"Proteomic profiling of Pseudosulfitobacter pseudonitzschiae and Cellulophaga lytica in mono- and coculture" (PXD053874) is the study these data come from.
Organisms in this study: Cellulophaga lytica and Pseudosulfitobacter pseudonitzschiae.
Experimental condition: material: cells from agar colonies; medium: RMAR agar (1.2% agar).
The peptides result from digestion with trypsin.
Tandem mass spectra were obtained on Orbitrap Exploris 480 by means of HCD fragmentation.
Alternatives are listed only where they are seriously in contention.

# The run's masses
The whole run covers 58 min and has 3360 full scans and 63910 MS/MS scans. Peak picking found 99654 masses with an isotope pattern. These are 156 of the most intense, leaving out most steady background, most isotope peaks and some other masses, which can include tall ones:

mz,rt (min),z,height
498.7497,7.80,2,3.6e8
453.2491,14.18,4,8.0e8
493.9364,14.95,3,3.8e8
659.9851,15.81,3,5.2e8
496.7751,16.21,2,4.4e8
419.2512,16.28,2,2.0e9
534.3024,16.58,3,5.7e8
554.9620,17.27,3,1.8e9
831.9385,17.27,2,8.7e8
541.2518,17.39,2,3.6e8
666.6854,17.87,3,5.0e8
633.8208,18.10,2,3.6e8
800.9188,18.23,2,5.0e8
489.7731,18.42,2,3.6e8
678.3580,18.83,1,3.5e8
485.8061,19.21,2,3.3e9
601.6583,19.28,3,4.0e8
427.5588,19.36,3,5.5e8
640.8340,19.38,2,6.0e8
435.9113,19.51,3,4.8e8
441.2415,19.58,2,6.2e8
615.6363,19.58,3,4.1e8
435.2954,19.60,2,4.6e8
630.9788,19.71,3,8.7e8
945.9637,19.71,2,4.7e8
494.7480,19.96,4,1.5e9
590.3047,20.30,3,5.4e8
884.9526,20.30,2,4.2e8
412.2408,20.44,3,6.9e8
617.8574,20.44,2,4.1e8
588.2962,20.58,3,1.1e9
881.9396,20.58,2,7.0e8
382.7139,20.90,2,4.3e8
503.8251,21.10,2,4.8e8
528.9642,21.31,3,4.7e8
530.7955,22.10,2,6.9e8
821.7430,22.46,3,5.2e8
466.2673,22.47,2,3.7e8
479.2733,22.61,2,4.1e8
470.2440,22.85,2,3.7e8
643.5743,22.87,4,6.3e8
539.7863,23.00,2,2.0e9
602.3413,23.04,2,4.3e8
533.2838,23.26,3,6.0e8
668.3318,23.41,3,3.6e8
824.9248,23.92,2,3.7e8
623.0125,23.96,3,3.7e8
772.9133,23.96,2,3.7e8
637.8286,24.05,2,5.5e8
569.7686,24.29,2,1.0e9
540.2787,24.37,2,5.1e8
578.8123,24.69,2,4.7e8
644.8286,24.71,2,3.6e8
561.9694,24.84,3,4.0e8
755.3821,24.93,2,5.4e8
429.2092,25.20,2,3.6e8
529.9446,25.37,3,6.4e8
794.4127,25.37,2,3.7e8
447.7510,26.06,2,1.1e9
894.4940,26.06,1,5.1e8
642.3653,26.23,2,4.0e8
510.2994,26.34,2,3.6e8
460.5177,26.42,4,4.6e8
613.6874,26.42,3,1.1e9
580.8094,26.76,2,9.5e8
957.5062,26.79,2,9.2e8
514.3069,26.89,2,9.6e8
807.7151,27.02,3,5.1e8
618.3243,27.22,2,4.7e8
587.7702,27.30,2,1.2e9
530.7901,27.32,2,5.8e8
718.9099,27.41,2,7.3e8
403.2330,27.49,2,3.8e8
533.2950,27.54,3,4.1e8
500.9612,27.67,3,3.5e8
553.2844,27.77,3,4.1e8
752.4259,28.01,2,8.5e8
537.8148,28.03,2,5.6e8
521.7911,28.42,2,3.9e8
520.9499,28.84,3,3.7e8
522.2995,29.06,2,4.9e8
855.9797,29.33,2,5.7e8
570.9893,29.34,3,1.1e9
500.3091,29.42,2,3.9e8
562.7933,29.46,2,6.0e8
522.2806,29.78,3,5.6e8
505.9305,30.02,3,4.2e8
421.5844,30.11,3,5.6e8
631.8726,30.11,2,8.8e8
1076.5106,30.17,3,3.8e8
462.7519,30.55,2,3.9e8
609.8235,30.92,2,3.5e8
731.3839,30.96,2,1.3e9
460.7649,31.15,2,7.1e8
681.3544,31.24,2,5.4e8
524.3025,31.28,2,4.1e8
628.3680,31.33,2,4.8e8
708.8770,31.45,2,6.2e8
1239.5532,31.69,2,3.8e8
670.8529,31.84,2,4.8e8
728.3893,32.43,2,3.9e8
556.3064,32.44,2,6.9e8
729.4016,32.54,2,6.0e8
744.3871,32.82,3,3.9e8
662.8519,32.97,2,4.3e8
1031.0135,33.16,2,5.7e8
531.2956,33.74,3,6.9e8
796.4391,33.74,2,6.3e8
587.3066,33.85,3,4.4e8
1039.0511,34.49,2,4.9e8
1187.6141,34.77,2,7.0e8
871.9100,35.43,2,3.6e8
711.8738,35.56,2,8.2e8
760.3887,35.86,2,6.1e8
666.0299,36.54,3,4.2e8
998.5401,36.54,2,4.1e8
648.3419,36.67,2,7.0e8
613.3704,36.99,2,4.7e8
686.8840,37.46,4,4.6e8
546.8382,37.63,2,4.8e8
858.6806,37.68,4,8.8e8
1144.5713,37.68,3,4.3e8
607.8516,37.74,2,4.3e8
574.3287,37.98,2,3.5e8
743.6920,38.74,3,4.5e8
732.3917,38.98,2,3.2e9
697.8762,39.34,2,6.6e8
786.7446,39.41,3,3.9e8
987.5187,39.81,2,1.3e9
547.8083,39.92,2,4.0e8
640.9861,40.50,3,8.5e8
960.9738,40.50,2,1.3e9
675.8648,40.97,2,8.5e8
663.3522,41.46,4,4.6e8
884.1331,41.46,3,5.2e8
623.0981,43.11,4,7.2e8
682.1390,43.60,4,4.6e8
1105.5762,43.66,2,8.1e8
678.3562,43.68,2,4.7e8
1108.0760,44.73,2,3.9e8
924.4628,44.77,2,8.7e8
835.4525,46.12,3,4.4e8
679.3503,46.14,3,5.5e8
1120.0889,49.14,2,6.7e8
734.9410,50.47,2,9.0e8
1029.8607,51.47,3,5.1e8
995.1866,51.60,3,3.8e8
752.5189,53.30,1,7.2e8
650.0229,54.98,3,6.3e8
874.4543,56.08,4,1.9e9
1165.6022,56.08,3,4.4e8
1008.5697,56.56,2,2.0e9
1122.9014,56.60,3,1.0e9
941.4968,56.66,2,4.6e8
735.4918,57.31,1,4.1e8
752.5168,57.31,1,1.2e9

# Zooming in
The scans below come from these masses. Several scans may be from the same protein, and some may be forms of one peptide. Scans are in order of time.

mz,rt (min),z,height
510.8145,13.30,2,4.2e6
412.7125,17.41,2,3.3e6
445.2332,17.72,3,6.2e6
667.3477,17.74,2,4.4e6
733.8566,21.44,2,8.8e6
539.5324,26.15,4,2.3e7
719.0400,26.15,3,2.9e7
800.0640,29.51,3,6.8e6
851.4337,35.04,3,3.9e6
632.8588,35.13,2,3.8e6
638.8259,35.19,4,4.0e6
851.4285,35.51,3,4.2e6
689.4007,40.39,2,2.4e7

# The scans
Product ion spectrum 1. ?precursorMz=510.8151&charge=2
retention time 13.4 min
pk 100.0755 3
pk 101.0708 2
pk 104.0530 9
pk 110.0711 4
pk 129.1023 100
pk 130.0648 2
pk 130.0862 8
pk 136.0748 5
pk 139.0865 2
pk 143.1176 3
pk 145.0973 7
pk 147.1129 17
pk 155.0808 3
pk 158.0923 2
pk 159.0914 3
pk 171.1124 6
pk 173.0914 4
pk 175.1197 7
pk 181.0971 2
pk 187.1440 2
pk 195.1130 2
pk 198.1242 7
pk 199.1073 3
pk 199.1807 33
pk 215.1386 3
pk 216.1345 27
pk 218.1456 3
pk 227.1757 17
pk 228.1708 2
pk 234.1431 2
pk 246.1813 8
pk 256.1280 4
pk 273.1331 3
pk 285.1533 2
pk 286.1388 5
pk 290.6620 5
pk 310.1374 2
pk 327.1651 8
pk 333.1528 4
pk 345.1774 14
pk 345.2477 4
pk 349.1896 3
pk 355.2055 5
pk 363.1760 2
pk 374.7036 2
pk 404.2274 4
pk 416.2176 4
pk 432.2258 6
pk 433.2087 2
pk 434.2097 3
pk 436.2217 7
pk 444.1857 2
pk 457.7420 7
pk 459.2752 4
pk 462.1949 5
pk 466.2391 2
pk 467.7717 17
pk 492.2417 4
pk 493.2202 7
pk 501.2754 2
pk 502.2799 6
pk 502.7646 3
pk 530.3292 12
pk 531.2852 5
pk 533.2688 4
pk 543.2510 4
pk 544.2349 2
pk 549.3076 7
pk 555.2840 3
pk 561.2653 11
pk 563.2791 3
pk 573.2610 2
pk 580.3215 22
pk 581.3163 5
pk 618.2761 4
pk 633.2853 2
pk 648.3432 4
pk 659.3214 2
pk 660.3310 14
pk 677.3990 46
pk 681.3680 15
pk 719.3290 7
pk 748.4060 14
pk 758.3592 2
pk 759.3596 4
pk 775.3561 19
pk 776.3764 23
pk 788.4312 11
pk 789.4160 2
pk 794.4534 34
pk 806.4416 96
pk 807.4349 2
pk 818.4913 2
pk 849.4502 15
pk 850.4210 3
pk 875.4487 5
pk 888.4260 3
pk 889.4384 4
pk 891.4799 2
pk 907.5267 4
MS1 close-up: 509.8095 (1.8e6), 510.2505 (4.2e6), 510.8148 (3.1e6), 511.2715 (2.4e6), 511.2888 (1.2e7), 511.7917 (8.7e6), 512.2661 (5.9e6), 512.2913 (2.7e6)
Candidates, best first:
- IILTPQHAK 99%
Protein: DUF3467 domain-containing protein (Celly_0522, F0RA28)
Annotated peaks:
147.1129 → y(1) +K
355.2055 → y(3) +HA
580.3215 → y(5) +PQ
290.6620 → y(5)(2+)
681.3680 → y(6) +T
794.4534 → y(7) +L
907.5267 → y(8) +I
227.1757 → b(2) +II
129.1023 → y(1)-H2O
130.0862 → y(1)-NH3
466.2391 → y(4)-NH3
199.1807 → a(2)
101.0708 → immonium Q
110.0711 → immonium H
Likely co-fragmented peptide: SKEFANVVK [z=2] - b(2) 216.1345, y(2) 246.1813, b(3) 345.1774, y(3) 345.2477, b(4) 492.2417, y(5) 530.3292, b(5) 563.2791, y(6) 677.3990, y(7) 806.4416

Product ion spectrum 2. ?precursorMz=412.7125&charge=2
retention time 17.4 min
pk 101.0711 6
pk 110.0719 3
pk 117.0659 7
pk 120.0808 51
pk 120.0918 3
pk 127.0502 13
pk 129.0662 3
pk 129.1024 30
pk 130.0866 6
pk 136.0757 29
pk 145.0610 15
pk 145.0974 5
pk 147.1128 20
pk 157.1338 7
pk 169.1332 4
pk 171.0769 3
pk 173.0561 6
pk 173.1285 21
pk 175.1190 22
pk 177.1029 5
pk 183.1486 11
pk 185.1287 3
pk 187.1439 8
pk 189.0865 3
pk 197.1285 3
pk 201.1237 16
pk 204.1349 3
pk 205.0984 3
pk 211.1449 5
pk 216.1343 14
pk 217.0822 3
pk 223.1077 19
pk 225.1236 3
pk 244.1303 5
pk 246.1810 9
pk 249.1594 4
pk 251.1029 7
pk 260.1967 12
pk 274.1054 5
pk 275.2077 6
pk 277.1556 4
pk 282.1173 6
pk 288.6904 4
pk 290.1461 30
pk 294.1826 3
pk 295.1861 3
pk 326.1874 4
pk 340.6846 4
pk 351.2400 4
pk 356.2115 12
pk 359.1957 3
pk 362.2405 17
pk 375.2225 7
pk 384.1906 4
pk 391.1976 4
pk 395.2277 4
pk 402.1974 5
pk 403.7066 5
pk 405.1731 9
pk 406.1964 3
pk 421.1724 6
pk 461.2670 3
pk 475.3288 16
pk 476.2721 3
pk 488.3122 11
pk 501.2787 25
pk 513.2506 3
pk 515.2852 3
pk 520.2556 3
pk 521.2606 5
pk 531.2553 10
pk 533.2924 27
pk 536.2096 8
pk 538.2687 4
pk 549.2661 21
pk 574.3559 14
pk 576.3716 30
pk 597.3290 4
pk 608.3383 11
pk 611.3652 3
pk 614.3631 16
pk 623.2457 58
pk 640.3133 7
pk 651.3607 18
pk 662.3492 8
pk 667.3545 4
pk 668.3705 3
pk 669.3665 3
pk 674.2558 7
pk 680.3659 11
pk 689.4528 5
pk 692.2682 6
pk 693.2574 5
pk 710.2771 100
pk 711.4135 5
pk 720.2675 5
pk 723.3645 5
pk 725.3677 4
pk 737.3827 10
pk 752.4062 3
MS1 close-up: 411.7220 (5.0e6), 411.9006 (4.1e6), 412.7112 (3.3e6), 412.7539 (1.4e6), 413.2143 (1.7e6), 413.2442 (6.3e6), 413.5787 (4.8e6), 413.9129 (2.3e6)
Candidates, best first:
- SGFGTDIK 98%
Protein: Maf-like protein (Celly_3153, F0RE15)
Annotated peaks:
147.1128 → y(1) +K
260.1967 → y(2) +I
375.2225 → y(3) +D
476.2721 → y(4) +T
533.2924 → y(5) +G
680.3659 → y(6) +F
340.6846 → y(6)(2+)
737.3827 → y(7) +G
145.0610 → b(2) +SG
129.1024 → y(1)-H2O
130.0866 → y(1)-NH3
515.2852 → y(5)-H2O
662.3492 → y(6)-H2O
127.0502 → b(2)-H2O
117.0659 → a(2)
403.7066 → parent-H2O(2+)
120.0808 → immonium F
Likely co-fragmented peptide: KDGTFLTLSKK [z=3] - b(2) 244.1303, y(2) 275.2077, y(3) 362.2405, b(4) 402.1974, b(5) 549.2661, y(5) 576.3716, y(6) 689.4528

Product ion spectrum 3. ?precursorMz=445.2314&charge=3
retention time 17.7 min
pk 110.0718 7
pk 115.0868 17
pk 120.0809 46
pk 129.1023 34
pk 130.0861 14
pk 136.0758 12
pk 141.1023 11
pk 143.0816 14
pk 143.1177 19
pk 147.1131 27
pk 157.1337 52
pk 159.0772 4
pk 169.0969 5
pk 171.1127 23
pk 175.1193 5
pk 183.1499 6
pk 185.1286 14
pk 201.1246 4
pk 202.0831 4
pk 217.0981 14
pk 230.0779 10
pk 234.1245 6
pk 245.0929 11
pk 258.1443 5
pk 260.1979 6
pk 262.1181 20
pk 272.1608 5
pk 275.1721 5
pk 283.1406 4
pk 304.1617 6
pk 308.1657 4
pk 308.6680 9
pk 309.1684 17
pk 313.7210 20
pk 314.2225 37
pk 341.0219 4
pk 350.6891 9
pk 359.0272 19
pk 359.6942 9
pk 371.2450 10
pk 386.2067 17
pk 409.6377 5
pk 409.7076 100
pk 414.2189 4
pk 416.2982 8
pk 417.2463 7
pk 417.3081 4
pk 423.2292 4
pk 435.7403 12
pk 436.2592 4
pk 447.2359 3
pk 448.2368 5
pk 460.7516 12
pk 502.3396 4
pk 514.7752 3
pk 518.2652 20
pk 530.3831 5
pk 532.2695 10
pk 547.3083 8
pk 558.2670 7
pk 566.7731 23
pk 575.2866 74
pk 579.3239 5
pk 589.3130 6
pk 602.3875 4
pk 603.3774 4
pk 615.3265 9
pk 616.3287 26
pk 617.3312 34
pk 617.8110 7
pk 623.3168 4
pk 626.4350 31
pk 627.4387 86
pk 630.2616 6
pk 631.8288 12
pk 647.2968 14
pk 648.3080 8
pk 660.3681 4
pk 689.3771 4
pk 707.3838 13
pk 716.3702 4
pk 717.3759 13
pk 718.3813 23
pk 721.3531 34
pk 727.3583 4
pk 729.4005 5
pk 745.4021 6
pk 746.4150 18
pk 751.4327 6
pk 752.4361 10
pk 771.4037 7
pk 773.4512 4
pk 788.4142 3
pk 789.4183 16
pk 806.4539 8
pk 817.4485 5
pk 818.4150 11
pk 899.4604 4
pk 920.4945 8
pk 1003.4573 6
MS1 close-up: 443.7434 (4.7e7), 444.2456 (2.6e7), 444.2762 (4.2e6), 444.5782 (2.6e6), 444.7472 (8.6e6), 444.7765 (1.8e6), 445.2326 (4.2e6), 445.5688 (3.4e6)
Candidates, best first:
- ALNDNVQRFEK 90%
Protein: DUF3467 domain-containing protein (Celly_0522, F0RA28)
Annotated peaks:
147.1131 → y(1) +K
423.2292 → y(3) +FE
579.3239 → y(4) +R
707.3838 → y(5) +Q
806.4539 → y(6) +V
920.4945 → y(7) +N
460.7516 → y(7)(2+)
518.2652 → y(8)(2+) +D
575.2866 → y(9)(2+) +N
631.8288 → y(10)(2+) +L
185.1286 → b(2) +AL
129.1023 → y(1)-H2O
130.0861 → y(1)-NH3
258.1443 → y(2)-H2O
689.3771 → y(5)-H2O
566.7731 → y(9)-NH3(2+)
623.3168 → y(10)-NH3(2+)
447.2359 → b(8)-H2O(2+)
157.1337 → a(2)
120.0809 → immonium F

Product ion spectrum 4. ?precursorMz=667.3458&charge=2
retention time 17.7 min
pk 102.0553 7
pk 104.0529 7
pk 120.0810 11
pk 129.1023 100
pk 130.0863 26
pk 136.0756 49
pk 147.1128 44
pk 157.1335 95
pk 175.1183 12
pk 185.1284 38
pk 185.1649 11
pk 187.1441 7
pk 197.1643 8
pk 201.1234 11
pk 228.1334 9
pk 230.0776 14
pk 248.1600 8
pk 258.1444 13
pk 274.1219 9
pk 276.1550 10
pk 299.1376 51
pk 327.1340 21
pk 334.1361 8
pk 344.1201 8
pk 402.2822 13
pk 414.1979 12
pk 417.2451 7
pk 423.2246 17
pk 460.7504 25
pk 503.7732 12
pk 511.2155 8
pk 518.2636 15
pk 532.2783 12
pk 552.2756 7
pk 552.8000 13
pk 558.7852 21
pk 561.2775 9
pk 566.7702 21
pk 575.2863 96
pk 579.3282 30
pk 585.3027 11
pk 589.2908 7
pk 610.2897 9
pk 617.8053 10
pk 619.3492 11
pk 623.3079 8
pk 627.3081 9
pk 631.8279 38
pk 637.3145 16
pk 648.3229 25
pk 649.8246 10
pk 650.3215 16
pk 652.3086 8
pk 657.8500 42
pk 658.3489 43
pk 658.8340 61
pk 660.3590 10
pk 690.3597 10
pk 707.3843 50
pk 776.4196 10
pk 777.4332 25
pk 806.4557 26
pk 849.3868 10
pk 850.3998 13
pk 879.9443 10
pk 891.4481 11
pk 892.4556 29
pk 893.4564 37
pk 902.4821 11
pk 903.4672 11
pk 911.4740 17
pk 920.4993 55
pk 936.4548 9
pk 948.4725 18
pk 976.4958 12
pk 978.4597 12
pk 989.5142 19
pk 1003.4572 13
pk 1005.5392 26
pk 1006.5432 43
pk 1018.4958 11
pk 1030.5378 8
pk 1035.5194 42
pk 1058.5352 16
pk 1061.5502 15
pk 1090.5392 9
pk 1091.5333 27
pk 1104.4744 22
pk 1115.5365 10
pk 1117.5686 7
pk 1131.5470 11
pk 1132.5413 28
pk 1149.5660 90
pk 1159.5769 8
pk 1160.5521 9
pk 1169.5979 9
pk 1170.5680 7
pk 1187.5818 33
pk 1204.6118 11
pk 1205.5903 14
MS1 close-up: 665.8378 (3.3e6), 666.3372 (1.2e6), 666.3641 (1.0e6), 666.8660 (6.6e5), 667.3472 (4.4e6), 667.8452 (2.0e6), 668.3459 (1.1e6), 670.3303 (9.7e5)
The same neutral mass as scan 3, at another charge and at about the same time. Shared peaks include scan 3's y(4), y(5), y(6), y(7), y(7)(2+), y(8)(2+), y(9)(2+) and y(10)(2+).
Candidates, best first:
- ALNDNVQRFEK 99%
Protein: DUF3467 domain-containing protein (Celly_0522, F0RA28)
Annotated peaks:
147.1128 → y(1) +K
276.1550 → y(2) +E
423.2246 → y(3) +F
579.3282 → y(4) +R
707.3843 → y(5) +Q
806.4557 → y(6) +V
920.4993 → y(7) +N
460.7504 → y(7)(2+)
1035.5194 → y(8) +D
518.2636 → y(8)(2+)
1149.5660 → y(9) +N
575.2863 → y(9)(2+)
631.8279 → y(10)(2+) +L
185.1284 → b(2) +AL
414.1979 → b(4) +ND
627.3081 → b(6) +NV
911.4740 → b(8) +QR
1058.5352 → b(9) +F
1187.5818 → b(10) +E
129.1023 → y(1)-H2O
130.0863 → y(1)-NH3
258.1444 → y(2)-H2O
690.3597 → y(5)-NH3
902.4821 → y(7)-H2O
903.4672 → y(7)-NH3
1018.4958 → y(8)-NH3
1131.5470 → y(9)-H2O
1132.5413 → y(9)-NH3
566.7702 → y(9)-NH3(2+)
623.3079 → y(10)-NH3(2+)
511.2155 → b(5)-NH3
610.2897 → b(6)-NH3
893.4564 → b(8)-H2O
157.1335 → a(2)
1030.5378 → a(9)
658.8340 → parent-NH3(2+)
228.1334 → LN internal
230.0776 → ND internal
344.1201 → NDN internal
561.2775 → QRFE internal
102.0553 → immonium E
120.0810 → immonium F

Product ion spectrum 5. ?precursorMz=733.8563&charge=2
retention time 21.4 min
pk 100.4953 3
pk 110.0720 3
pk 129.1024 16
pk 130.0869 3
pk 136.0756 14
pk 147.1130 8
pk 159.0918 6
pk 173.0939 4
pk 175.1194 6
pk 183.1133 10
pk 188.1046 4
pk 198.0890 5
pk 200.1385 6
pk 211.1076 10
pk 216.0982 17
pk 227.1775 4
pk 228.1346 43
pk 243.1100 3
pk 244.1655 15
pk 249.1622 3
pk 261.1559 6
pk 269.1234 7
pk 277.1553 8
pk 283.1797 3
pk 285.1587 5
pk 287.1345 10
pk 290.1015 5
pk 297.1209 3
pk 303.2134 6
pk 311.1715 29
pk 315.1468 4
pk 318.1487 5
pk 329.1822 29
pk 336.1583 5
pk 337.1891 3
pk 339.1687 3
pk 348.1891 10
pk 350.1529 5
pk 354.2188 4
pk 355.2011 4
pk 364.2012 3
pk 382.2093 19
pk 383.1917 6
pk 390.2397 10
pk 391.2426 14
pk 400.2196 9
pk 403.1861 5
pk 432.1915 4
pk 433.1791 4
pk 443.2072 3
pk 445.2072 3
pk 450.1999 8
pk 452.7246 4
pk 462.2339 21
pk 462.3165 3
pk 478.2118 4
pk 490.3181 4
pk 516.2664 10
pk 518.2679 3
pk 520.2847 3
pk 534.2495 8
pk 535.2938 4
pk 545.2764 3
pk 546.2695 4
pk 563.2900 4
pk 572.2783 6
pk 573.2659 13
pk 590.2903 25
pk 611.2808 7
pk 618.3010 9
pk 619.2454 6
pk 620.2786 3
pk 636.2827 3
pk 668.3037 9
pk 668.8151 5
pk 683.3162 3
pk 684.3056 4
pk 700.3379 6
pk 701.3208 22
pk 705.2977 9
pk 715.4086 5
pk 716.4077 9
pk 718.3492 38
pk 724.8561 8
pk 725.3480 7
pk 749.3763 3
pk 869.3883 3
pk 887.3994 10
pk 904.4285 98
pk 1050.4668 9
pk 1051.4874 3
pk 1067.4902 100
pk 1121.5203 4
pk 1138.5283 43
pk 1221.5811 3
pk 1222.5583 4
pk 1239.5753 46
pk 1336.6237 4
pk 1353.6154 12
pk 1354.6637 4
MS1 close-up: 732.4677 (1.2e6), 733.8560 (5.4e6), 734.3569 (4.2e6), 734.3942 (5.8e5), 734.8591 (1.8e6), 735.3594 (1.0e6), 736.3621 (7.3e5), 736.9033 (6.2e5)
Candidates, best first:
- INTAYWQQNSNK 99%
Protein: Maf-like protein (Celly_3153, F0RE15)
Annotated peaks:
147.1130 → y(1) +K
261.1559 → y(2) +N
348.1891 → y(3) +S
462.2339 → y(4) +N
590.2903 → y(5) +Q
718.3492 → y(6) +Q
904.4285 → y(7) +W
1067.4902 → y(8) +Y
534.2495 → y(8)(2+)
1138.5283 → y(9) +A
1239.5753 → y(10) +T
1353.6154 → y(11) +N
228.1346 → b(2) +IN
329.1822 → b(3) +T
400.2196 → b(4) +A
129.1024 → y(1)-H2O
130.0869 → y(1)-NH3
445.2072 → y(4)-NH3
572.2783 → y(5)-H2O
573.2659 → y(5)-NH3
700.3379 → y(6)-H2O
701.3208 → y(6)-NH3
887.3994 → y(7)-NH3
1050.4668 → y(8)-NH3
1222.5583 → y(10)-NH3
611.2808 → y(10)-H2O(2+)
668.3037 → y(11)-H2O(2+)
211.1076 → b(2)-NH3
311.1715 → b(3)-H2O
382.2093 → b(4)-H2O
383.1917 → b(4)-NH3
545.2764 → b(5)-H2O
200.1385 → a(2)
724.8561 → parent-H2O(2+)
725.3480 → parent-NH3(2+)
173.0939 → TA internal
188.1046 → NT-CO internal
198.0890 → NT-H2O internal
216.0982 → NT internal
243.1100 → QN internal
269.1234 → NTA-H2O internal
287.1345 → NTA internal
315.1468 → WQ internal
336.1583 → TAY internal
350.1529 → YW internal
443.2072 → WQQ internal
450.1999 → NTAY internal
478.2118 → YWQ internal
136.0756 → immonium Y
159.0918 → immonium W

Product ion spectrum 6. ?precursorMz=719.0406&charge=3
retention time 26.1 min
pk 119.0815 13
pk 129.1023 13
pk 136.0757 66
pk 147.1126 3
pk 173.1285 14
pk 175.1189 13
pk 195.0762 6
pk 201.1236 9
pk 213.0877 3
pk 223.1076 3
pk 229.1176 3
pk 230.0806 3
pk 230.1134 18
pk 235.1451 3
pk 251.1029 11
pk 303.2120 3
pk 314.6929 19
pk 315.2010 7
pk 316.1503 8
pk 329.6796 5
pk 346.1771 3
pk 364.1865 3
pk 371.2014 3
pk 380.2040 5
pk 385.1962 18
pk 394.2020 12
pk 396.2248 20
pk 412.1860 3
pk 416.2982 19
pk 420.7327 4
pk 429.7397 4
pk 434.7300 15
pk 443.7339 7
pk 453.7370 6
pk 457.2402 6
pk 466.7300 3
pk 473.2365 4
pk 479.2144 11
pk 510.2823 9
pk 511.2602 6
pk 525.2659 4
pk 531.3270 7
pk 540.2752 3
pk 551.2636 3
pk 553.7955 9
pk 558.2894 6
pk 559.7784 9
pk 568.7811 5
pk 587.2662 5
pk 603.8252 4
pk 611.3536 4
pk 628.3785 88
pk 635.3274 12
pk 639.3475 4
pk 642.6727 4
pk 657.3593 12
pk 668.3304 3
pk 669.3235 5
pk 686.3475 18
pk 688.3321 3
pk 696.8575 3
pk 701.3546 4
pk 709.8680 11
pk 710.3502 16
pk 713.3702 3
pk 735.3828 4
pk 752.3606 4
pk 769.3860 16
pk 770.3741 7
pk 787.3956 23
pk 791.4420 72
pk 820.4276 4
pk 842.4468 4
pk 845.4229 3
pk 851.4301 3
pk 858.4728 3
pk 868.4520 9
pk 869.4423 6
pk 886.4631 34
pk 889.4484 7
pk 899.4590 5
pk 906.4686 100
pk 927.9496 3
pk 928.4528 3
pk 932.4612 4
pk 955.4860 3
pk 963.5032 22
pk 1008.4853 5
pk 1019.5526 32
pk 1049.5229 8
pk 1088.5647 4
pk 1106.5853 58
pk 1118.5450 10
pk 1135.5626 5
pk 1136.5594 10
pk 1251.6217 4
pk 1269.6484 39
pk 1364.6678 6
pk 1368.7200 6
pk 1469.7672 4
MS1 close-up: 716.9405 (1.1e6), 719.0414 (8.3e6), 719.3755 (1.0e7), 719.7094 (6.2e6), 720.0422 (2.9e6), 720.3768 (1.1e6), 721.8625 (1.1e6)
Candidates, best first:
- TQKDNVTVYSIDYPDLKR 99%
Protein: Maf-like protein (Celly_3153, F0RE15)
Annotated peaks:
175.1189 → y(1) +R
303.2120 → y(2) +K
416.2982 → y(3) +L
531.3270 → y(4) +D
628.3785 → y(5) +P
314.6929 → y(5)(2+)
791.4420 → y(6) +Y
396.2248 → y(6)(2+)
906.4686 → y(7) +D
453.7370 → y(7)(2+)
1019.5526 → y(8) +I
510.2823 → y(8)(2+)
1106.5853 → y(9) +S
553.7955 → y(9)(2+)
1269.6484 → y(10) +Y
635.3274 → y(10)(2+)
1368.7200 → y(11) +V
1469.7672 → y(12) +T
735.3828 → y(12)(2+)
899.4590 → y(15)(2+) +DNV
963.5032 → y(16)(2+) +K
642.6727 → y(16)(3+)
230.1134 → b(2) +TQ
473.2365 → b(4) +KD
686.3475 → b(6) +NV
787.3956 → b(7) +T
394.2020 → b(7)(2+)
886.4631 → b(8) +V
443.7339 → b(8)(2+)
1049.5229 → b(9) +Y
525.2659 → b(9)(2+)
1136.5594 → b(10) +S
568.7811 → b(10)(2+)
1364.6678 → b(12) +ID
611.3536 → y(5)-NH3
889.4484 → y(7)-NH3
1088.5647 → y(9)-H2O
213.0877 → b(2)-NH3
668.3304 → b(6)-H2O
669.3235 → b(6)-NH3
769.3860 → b(7)-H2O
770.3741 → b(7)-NH3
385.1962 → b(7)-H2O(2+)
868.4520 → b(8)-H2O
869.4423 → b(8)-NH3
434.7300 → b(8)-H2O(2+)
1118.5450 → b(10)-H2O
559.7784 → b(10)-H2O(2+)
858.4728 → a(8)
713.3702 → parent-NH3(3+)
173.1285 → VT-CO internal
201.1236 → VT internal
223.1076 → YS-CO internal
229.1176 → ID internal
251.1029 → YS internal
316.1503 → SID internal
346.1771 → TVY-H2O internal
364.1865 → TVY internal
457.2402 → KDNV internal
479.2144 → YSID internal
136.0757 → immonium Y

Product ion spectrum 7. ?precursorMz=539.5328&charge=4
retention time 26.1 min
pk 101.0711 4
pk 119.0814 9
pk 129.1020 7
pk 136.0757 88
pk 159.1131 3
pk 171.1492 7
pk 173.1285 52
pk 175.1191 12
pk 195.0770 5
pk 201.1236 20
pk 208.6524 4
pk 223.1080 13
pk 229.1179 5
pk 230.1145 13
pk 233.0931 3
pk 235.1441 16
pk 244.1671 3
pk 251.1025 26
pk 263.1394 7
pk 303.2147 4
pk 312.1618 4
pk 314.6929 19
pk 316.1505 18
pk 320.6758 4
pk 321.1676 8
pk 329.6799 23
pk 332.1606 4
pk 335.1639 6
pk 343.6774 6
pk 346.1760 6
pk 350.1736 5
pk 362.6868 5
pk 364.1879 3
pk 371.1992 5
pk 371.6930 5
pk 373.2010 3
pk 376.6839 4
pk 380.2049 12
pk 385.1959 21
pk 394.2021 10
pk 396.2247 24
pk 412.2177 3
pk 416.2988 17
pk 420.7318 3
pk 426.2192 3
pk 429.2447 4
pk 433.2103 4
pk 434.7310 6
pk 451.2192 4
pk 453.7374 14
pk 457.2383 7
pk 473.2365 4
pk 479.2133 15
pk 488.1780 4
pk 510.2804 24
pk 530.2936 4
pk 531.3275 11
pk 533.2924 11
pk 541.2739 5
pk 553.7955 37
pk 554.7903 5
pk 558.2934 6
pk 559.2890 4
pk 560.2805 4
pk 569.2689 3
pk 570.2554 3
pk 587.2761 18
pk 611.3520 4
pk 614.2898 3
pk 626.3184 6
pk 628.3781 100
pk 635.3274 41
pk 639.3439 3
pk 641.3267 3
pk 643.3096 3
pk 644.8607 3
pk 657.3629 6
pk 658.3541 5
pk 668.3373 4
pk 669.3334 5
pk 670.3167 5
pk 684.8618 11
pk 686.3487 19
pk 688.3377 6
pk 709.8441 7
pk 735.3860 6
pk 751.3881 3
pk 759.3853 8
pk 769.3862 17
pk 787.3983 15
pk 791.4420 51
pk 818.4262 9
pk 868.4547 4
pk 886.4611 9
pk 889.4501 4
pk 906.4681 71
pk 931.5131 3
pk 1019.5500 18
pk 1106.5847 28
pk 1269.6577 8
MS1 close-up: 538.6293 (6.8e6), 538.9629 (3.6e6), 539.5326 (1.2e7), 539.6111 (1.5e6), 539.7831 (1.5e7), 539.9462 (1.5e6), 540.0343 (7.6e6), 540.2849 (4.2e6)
Same neutral mass as scan 6, in a different charge state and at about the same time. The peaks in common include that scan's y(7)(2+), y(8), y(8)(2+), y(9), y(9)(2+), y(10), y(10)(2+) and y(12)(2+).
Candidates, best first:
- TQKDNVTVYSIDYPDLKR 99%
Protein: Maf-like protein (Celly_3153, F0RE15)
Annotated peaks:
175.1191 → y(1) +R
303.2147 → y(2) +K
416.2988 → y(3) +L
208.6524 → y(3)(2+)
531.3275 → y(4) +D
628.3781 → y(5) +P
314.6929 → y(5)(2+)
791.4420 → y(6) +Y
396.2247 → y(6)(2+)
906.4681 → y(7) +D
453.7374 → y(7)(2+)
1019.5500 → y(8) +I
510.2804 → y(8)(2+)
1106.5847 → y(9) +S
553.7955 → y(9)(2+)
1269.6577 → y(10) +Y
635.3274 → y(10)(2+)
684.8618 → y(11)(2+) +V
735.3860 → y(12)(2+) +T
230.1145 → b(2) +TQ
473.2365 → b(4) +KD
587.2761 → b(5) +N
686.3487 → b(6) +V
343.6774 → b(6)(2+)
787.3983 → b(7) +T
394.2021 → b(7)(2+)
886.4611 → b(8) +V
611.3520 → y(5)-NH3
889.4501 → y(7)-NH3
626.3184 → y(10)-H2O(2+)
569.2689 → b(5)-H2O
570.2554 → b(5)-NH3
668.3373 → b(6)-H2O
335.1639 → b(6)-NH3(2+)
769.3862 → b(7)-H2O
385.1959 → b(7)-H2O(2+)
868.4547 → b(8)-H2O
434.7310 → b(8)-H2O(2+)
658.3541 → a(6)
173.1285 → VT-CO internal
201.1236 → VT internal
223.1080 → YS-CO internal
229.1179 → ID internal
233.0931 → YS-H2O internal
235.1441 → VY-CO internal
251.1025 → YS internal
263.1394 → VY internal
316.1505 → SID internal
332.1606 → VYS-H2O internal
346.1760 → TVY-H2O internal
350.1736 → VYS internal
364.1879 → TVY internal
451.2192 → TVYS internal
457.2383 → KDNV internal
479.2133 → YSID internal
101.0711 → immonium Q
136.0757 → immonium Y

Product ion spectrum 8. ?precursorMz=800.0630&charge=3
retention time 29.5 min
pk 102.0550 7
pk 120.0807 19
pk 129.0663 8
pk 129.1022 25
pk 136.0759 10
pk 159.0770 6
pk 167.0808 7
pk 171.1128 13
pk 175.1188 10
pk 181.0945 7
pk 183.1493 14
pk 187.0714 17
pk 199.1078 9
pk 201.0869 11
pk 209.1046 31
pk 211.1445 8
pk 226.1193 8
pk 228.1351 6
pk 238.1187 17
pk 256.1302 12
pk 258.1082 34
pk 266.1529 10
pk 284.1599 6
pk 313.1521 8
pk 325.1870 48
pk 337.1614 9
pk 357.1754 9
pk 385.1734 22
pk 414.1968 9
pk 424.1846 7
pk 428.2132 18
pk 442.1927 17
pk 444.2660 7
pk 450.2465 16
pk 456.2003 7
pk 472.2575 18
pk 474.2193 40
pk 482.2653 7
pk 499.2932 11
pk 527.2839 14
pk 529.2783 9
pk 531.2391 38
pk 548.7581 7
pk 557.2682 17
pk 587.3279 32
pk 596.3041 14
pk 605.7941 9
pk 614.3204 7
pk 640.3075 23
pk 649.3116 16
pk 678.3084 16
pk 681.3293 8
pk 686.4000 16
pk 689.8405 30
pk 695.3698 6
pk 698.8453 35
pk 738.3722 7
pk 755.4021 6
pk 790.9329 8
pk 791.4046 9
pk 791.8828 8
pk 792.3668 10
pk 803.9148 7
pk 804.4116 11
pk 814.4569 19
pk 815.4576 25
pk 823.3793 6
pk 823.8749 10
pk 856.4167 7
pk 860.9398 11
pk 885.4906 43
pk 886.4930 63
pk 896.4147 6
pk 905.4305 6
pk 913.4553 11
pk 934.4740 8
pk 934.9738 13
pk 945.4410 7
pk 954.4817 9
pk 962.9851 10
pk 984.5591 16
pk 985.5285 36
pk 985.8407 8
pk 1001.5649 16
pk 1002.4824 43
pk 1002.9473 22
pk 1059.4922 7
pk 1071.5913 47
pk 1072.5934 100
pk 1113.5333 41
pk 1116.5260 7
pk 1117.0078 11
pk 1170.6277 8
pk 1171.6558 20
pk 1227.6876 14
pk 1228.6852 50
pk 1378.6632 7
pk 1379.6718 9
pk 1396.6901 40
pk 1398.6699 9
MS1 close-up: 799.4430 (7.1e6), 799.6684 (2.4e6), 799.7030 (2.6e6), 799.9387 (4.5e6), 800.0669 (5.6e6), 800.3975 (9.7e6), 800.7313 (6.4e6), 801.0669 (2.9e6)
Candidates, best first:
- AHGAIKDYEQPSVPINFGPTGEA 99%
Protein: DUF3467 domain-containing protein (Celly_0522, F0RA28)
Annotated peaks:
474.2193 → y(5)
531.2391 → y(6) +G
678.3084 → y(7) +F
792.3668 → y(8) +N
905.4305 → y(9) +I
1002.4824 → y(10) +P
209.1046 → b(2) +AH
337.1614 → b(4) +GA
450.2465 → b(5) +I
856.4167 → b(8) +KDY
1113.5333 → b(10) +EQ
557.2682 → b(10)(2+)
605.7941 → b(11)(2+) +P
649.3116 → b(12)(2+) +S
1396.6901 → b(13) +V
698.8453 → b(13)(2+)
803.9148 → b(15)(2+) +PI
860.9398 → b(16)(2+) +N
934.4740 → b(17)(2+) +F
962.9851 → b(18)(2+) +G
201.0869 → y(2)-H2O
258.1082 → y(3)-H2O
456.2003 → y(5)-H2O
548.7581 → b(10)-NH3(2+)
640.3075 → b(12)-H2O(2+)
1378.6632 → b(13)-H2O
1379.6718 → b(13)-NH3
689.8405 → b(13)-H2O(2+)
738.3722 → b(14)-H2O(2+)
954.4817 → b(18)-NH3(2+)
238.1187 → GPT-H2O internal
256.1302 → GPT internal
284.1599 → PSV internal
313.1521 → QPS internal
325.1870 → PIN internal
385.1734 → PTGE internal
442.1927 → EQPS internal
472.2575 → PINF internal
529.2783 → PINFG internal
102.0550 → immonium E
120.0807 → immonium F
136.0759 → immonium Y
804.4116 → b(15)(2+)+i
934.9738 → b(17)(2+)+i

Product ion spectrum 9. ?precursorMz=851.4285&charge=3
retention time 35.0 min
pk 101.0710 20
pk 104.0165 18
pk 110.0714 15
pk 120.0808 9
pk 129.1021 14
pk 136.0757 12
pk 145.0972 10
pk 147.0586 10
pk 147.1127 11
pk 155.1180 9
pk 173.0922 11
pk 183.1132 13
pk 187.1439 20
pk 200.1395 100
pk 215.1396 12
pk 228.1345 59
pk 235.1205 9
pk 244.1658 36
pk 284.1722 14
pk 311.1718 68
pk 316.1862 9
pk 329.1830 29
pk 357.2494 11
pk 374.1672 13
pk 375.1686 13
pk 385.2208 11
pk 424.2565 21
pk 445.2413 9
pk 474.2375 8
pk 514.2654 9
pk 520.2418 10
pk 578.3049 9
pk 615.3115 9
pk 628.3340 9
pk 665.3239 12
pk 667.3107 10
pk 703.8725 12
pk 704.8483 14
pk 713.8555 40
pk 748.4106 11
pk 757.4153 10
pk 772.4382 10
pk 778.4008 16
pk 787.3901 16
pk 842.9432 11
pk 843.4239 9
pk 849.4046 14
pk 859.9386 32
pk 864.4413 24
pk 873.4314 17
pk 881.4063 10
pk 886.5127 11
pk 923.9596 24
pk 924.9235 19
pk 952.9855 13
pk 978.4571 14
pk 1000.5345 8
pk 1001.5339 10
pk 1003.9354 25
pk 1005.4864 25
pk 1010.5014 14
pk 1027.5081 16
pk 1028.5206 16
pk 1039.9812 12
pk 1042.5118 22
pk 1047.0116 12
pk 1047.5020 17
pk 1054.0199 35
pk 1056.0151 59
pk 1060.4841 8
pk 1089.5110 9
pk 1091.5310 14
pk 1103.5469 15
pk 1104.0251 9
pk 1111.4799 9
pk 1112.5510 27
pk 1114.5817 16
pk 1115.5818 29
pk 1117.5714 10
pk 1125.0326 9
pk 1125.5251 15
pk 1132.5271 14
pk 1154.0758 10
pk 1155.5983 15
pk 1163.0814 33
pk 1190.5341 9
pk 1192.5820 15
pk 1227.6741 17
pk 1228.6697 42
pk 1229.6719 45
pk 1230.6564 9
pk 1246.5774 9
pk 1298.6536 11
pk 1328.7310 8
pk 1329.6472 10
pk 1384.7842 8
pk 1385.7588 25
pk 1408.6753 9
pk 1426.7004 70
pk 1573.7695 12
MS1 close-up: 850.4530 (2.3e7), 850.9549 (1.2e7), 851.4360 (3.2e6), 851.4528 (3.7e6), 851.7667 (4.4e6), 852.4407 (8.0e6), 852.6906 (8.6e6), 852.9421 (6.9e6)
Candidates, best first:
- NLTITYTTAFPHTIESFTETHK 99%
Protein: Maf-like protein (Celly_3153, F0RE15)
Annotated peaks:
147.1127 → y(1) +K
284.1722 → y(2) +H
385.2208 → y(3) +T
514.2654 → y(4) +E
615.3115 → y(5) +T
849.4046 → y(7) +SF
978.4571 → y(8) +E
1091.5310 → y(9) +I
1192.5820 → y(10) +T
1329.6472 → y(11) +H
665.3239 → y(11)(2+)
1426.7004 → y(12) +P
713.8555 → y(12)(2+)
1573.7695 → y(13) +F
787.3901 → y(13)(2+)
873.4314 → y(15)(2+) +TA
923.9596 → y(16)(2+) +T
1005.4864 → y(17)(2+) +Y
1056.0151 → y(18)(2+) +T
1112.5510 → y(19)(2+) +I
1163.0814 → y(20)(2+) +T
228.1345 → b(2) +NL
329.1830 → b(3) +T
129.1021 → y(1)-H2O
1408.6753 → y(12)-H2O
704.8483 → y(12)-H2O(2+)
1047.0116 → y(18)-H2O(2+)
1047.5020 → y(18)-NH3(2+)
1103.5469 → y(19)-H2O(2+)
1104.0251 → y(19)-NH3(2+)
1154.0758 → y(20)-H2O(2+)
311.1718 → b(3)-H2O
424.2565 → b(4)-H2O
843.4239 → b(15)-H2O(2+)
200.1395 → a(2)
145.0972 → TA-CO internal
173.0922 → TA internal
187.1439 → LT-CO internal
215.1396 → LT internal
235.1205 → PH internal
316.1862 → TIT internal
110.0714 → immonium H
120.0808 → immonium F
136.0757 → immonium Y

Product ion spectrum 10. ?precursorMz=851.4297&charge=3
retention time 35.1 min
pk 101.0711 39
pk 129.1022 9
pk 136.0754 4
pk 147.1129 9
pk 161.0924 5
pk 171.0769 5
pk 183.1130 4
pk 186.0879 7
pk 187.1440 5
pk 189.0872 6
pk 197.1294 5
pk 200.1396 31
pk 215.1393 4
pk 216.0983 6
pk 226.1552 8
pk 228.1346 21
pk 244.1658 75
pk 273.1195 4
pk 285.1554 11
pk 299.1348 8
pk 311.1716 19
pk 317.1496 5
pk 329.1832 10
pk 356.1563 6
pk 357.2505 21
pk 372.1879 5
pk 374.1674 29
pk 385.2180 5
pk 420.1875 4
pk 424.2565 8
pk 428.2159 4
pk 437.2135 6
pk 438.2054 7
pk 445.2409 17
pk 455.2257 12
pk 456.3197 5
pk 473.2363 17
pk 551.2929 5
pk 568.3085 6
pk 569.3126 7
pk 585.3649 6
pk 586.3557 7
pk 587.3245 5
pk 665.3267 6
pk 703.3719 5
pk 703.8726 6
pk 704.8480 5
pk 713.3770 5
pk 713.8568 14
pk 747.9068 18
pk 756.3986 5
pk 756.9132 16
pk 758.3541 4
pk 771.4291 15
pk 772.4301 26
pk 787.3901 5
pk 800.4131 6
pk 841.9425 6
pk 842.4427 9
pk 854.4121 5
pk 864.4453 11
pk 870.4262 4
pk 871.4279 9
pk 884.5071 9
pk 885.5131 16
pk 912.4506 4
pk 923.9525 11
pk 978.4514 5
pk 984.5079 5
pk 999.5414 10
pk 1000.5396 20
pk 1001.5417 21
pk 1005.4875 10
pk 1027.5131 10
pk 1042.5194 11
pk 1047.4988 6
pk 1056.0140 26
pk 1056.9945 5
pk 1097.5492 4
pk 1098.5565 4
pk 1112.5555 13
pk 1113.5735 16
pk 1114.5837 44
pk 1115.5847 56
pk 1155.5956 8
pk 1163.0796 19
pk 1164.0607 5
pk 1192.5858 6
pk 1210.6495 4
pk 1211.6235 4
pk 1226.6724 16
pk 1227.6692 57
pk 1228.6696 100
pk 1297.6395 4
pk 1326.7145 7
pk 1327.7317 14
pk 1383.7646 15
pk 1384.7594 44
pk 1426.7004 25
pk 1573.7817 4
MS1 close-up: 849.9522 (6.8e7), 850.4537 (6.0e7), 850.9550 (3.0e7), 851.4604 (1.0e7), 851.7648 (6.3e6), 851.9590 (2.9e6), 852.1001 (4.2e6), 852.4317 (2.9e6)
The same precursor as scan 9 and at about the same time. Recurring here: that scan's y(12)(2+), y(13), y(13)(2+), y(16)(2+), y(17)(2+), y(18)(2+), y(19)(2+) and y(20)(2+).
Candidates, best first:
- NLTITYTTAFPHTIESFTETHK 99%
Protein: Maf-like protein (Celly_3153, F0RE15)
Annotated peaks:
147.1129 → y(1) +K
385.2180 → y(3) +TH
978.4514 → y(8)
1192.5858 → y(10) +TI
665.3267 → y(11)(2+) +H
1426.7004 → y(12) +P
713.8568 → y(12)(2+)
1573.7817 → y(13) +F
787.3901 → y(13)(2+)
923.9525 → y(16)(2+) +TTA
1005.4875 → y(17)(2+) +Y
1056.0140 → y(18)(2+) +T
1112.5555 → y(19)(2+) +I
1163.0796 → y(20)(2+) +T
228.1346 → b(2) +NL
329.1832 → b(3) +T
129.1022 → y(1)-H2O
704.8480 → y(12)-H2O(2+)
1047.4988 → y(18)-NH3(2+)
311.1716 → b(3)-H2O
424.2565 → b(4)-H2O
200.1396 → a(2)
136.0754 → immonium Y
Likely co-fragmented peptide: TSQGVLNDLGEEVLPK [z=2] - b(2) 189.0872, y(2) 244.1658, y(3) 357.2505, b(4) 374.1674, y(4) 456.3197, b(5) 473.2363, y(5) 585.3649, y(7) 771.4291, y(8) 884.5071, y(9) 999.5414, y(11) 1226.6724

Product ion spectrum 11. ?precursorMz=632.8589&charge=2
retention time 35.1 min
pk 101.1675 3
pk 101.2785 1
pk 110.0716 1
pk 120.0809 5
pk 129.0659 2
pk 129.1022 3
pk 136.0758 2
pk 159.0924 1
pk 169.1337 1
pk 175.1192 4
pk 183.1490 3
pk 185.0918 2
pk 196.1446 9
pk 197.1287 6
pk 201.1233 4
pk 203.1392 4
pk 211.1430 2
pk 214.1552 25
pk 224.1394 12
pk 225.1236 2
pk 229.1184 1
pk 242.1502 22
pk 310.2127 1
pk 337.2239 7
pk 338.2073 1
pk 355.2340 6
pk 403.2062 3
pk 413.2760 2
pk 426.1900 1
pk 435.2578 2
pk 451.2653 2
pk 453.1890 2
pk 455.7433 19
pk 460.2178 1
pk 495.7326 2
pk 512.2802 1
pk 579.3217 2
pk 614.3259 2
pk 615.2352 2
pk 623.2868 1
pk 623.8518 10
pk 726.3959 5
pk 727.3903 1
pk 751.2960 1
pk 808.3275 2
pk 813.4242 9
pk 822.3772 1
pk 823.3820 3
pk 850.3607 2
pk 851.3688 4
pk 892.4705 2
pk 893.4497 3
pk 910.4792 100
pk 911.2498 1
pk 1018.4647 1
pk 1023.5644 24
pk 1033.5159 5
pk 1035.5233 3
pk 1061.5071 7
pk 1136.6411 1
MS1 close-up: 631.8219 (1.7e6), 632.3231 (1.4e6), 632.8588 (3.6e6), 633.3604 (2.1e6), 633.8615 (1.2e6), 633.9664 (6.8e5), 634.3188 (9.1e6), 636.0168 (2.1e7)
Candidates, best first:
- QIIPSFQYIR 99%
Protein: Maf-like protein (Celly_3153, F0RE15)
Annotated peaks:
175.1192 → y(1) +R
451.2653 → y(3) +YI
579.3217 → y(4) +Q
726.3959 → y(5) +F
813.4242 → y(6) +S
910.4792 → y(7) +P
455.7433 → y(7)(2+)
1023.5644 → y(8) +I
512.2802 → y(8)(2+)
1136.6411 → y(9) +I
242.1502 → b(2) +QI
355.2340 → b(3) +I
892.4705 → y(7)-H2O
893.4497 → y(7)-NH3
224.1394 → b(2)-H2O
225.1236 → b(2)-NH3
337.2239 → b(3)-H2O
338.2073 → b(3)-NH3
435.2578 → b(4)-NH3
214.1552 → a(2)
623.8518 → parent-H2O(2+)
183.1490 → IP-CO internal
185.0918 → PS internal
211.1430 → IP internal
460.2178 → PSFQ internal
623.2868 → PSFQY internal
120.0809 → immonium F
136.0758 → immonium Y

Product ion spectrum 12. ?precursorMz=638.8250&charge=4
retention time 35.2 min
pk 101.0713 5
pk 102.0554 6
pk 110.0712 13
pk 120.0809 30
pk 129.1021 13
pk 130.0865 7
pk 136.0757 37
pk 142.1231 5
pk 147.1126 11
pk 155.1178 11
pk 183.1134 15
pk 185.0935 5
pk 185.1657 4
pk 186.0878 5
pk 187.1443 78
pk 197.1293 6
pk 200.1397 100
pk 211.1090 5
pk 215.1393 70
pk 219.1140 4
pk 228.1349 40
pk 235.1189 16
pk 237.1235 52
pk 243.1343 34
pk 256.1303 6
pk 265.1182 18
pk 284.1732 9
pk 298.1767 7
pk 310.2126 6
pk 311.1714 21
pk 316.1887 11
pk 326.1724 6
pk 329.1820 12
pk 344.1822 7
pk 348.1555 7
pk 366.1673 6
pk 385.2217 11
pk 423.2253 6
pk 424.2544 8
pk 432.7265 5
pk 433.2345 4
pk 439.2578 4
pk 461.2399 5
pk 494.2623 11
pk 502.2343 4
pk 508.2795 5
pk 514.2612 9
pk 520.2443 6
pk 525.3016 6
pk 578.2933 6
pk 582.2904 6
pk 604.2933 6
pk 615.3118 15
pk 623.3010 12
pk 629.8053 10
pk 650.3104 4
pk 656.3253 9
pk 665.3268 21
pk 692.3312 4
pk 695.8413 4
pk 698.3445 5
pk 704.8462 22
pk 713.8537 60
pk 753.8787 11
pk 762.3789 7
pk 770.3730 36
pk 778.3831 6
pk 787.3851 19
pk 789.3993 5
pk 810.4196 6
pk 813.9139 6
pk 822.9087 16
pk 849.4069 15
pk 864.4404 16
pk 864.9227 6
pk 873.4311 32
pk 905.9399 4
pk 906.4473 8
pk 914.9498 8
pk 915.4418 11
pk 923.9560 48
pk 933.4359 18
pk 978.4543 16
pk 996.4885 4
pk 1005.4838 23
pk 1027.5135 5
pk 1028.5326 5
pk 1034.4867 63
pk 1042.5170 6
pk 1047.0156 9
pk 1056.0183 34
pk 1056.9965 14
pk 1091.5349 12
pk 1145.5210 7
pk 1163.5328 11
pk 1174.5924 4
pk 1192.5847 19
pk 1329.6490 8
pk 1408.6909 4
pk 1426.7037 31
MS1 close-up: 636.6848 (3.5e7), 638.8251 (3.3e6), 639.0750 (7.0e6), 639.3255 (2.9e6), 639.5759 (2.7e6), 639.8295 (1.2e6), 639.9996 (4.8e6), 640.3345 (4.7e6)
Same neutral mass as scan 10, in a different charge state and at about the same time. The peaks in common include scan 10's y(10), y(11)(2+), y(12), y(12)(2+), y(13)(2+), y(16)(2+), y(17)(2+) and y(18)(2+).
Candidates, best first:
- NLTITYTTAFPHTIESFTETHK 99%
Protein: Maf-like protein (Celly_3153, F0RE15)
Annotated peaks:
147.1126 → y(1) +K
284.1732 → y(2) +H
385.2217 → y(3) +T
514.2612 → y(4) +E
615.3118 → y(5) +T
762.3789 → y(6) +F
849.4069 → y(7) +S
978.4543 → y(8) +E
1091.5349 → y(9) +I
1192.5847 → y(10) +T
1329.6490 → y(11) +H
665.3268 → y(11)(2+)
1426.7037 → y(12) +P
713.8537 → y(12)(2+)
787.3851 → y(13)(2+) +F
822.9087 → y(14)(2+) +A
873.4311 → y(15)(2+) +T
923.9560 → y(16)(2+) +T
1005.4838 → y(17)(2+) +Y
1056.0183 → y(18)(2+) +T
228.1349 → b(2) +NL
329.1820 → b(3) +T
129.1021 → y(1)-H2O
130.0865 → y(1)-NH3
1174.5924 → y(10)-H2O
656.3253 → y(11)-H2O(2+)
1408.6909 → y(12)-H2O
704.8462 → y(12)-H2O(2+)
778.3831 → y(13)-H2O(2+)
813.9139 → y(14)-H2O(2+)
864.9227 → y(15)-NH3(2+)
914.9498 → y(16)-H2O(2+)
915.4418 → y(16)-NH3(2+)
996.4885 → y(17)-H2O(2+)
1047.0156 → y(18)-H2O(2+)
211.1090 → b(2)-NH3
311.1714 → b(3)-H2O
424.2544 → b(4)-H2O
525.3016 → b(5)-H2O
200.1397 → a(2)
187.1443 → LT-CO internal
197.1293 → LT-H2O internal
215.1393 → LT internal
219.1140 → AF internal
235.1189 → PH internal
237.1235 → TY-CO internal
243.1343 → IE internal
265.1182 → TY internal
298.1767 → TIT-H2O internal
316.1887 → TIT internal
326.1724 → TIE-H2O internal
344.1822 → TIE internal
348.1555 → TYT-H2O internal
366.1673 → TYT internal
578.2933 → PHTIE internal
102.0554 → immonium E
110.0712 → immonium H
120.0809 → immonium F
136.0757 → immonium Y

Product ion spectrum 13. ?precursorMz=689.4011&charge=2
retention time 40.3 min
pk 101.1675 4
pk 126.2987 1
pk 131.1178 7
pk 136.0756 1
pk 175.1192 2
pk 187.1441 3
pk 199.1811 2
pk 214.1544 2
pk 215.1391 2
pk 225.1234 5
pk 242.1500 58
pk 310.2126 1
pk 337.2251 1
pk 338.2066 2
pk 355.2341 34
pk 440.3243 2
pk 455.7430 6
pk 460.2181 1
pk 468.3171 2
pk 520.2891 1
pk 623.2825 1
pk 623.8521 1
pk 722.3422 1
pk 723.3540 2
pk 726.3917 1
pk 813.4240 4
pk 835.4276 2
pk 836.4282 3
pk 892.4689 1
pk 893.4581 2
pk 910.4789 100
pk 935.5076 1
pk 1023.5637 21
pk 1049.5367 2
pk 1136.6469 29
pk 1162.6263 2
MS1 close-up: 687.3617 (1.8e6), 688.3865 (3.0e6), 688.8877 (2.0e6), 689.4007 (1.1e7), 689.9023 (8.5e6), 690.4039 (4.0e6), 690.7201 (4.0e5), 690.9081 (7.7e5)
Against scan 11, this peptide measures about 113.08 Da heavier. The peaks in common include scan 11's y(1), y(5), y(6), y(7), y(7)(2+), y(8) and y(9). Shifted by that mass: scan 11's b(2) to 355.2341 (b(3) here), b(3) to 468.3171 (b(4) here).
Candidates, best first:
- LQIIPSFQYIR 99%
Protein: Maf-like protein (Celly_3153, F0RE15)
Annotated peaks:
175.1192 → y(1) +R
726.3917 → y(5)
813.4240 → y(6) +S
910.4789 → y(7) +P
455.7430 → y(7)(2+)
1023.5637 → y(8) +I
1136.6469 → y(9) +I
242.1500 → b(2) +LQ
355.2341 → b(3) +I
468.3171 → b(4) +I
892.4689 → y(7)-H2O
893.4581 → y(7)-NH3
623.8521 → y(10)-H2O(2+)
225.1234 → b(2)-NH3
337.2251 → b(3)-H2O
338.2066 → b(3)-NH3
214.1544 → a(2)
440.3243 → a(4)
460.2181 → PSFQ internal
623.2825 → PSFQY internal
136.0756 → immonium Y

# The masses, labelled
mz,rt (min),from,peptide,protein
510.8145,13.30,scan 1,IILTPQHAK,DUF3467 domain-containing protein (F0RA28)
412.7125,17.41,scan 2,SGFGTDIK,Maf-like protein (F0RE15)
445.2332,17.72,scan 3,ALNDNVQRFEK,DUF3467 domain-containing protein (F0RA28)
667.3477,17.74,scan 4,ALNDNVQRFEK,DUF3467 domain-containing protein (F0RA28)
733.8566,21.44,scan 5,INTAYWQQNSNK,Maf-like protein (F0RE15)
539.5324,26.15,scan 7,TQKDNVTVYSIDYPDLKR,Maf-like protein (F0RE15)
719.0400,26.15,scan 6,TQKDNVTVYSIDYPDLKR,Maf-like protein (F0RE15)
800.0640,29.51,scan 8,AHGAIKDYEQPSVPINFGPTGEA,DUF3467 domain-containing protein (F0RA28)
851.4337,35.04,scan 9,NLTITYTTAFPHTIESFTETHK,Maf-like protein (F0RE15)
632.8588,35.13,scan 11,QIIPSFQYIR,Maf-like protein (F0RE15)
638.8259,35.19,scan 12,NLTITYTTAFPHTIESFTETHK,Maf-like protein (F0RE15)
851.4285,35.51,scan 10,NLTITYTTAFPHTIESFTETHK,Maf-like protein (F0RE15)
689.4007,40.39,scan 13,LQIIPSFQYIR,Maf-like protein (F0RE15)

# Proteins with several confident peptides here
- Scans 1, 3, 4 and 8: 3 peptides of DUF3467 domain-containing protein (Celly_0522, F0RA28). These scans cover residues 57-65 and 70-103 of its 103 residues.
- Scans 2, 5, 6, 7, 9, 10, 11, 12 and 13: 6 peptides of Maf-like protein (Celly_3153, F0RE15). These scans cover residues 205-215, 231-278 and 290-301 of its 311 residues.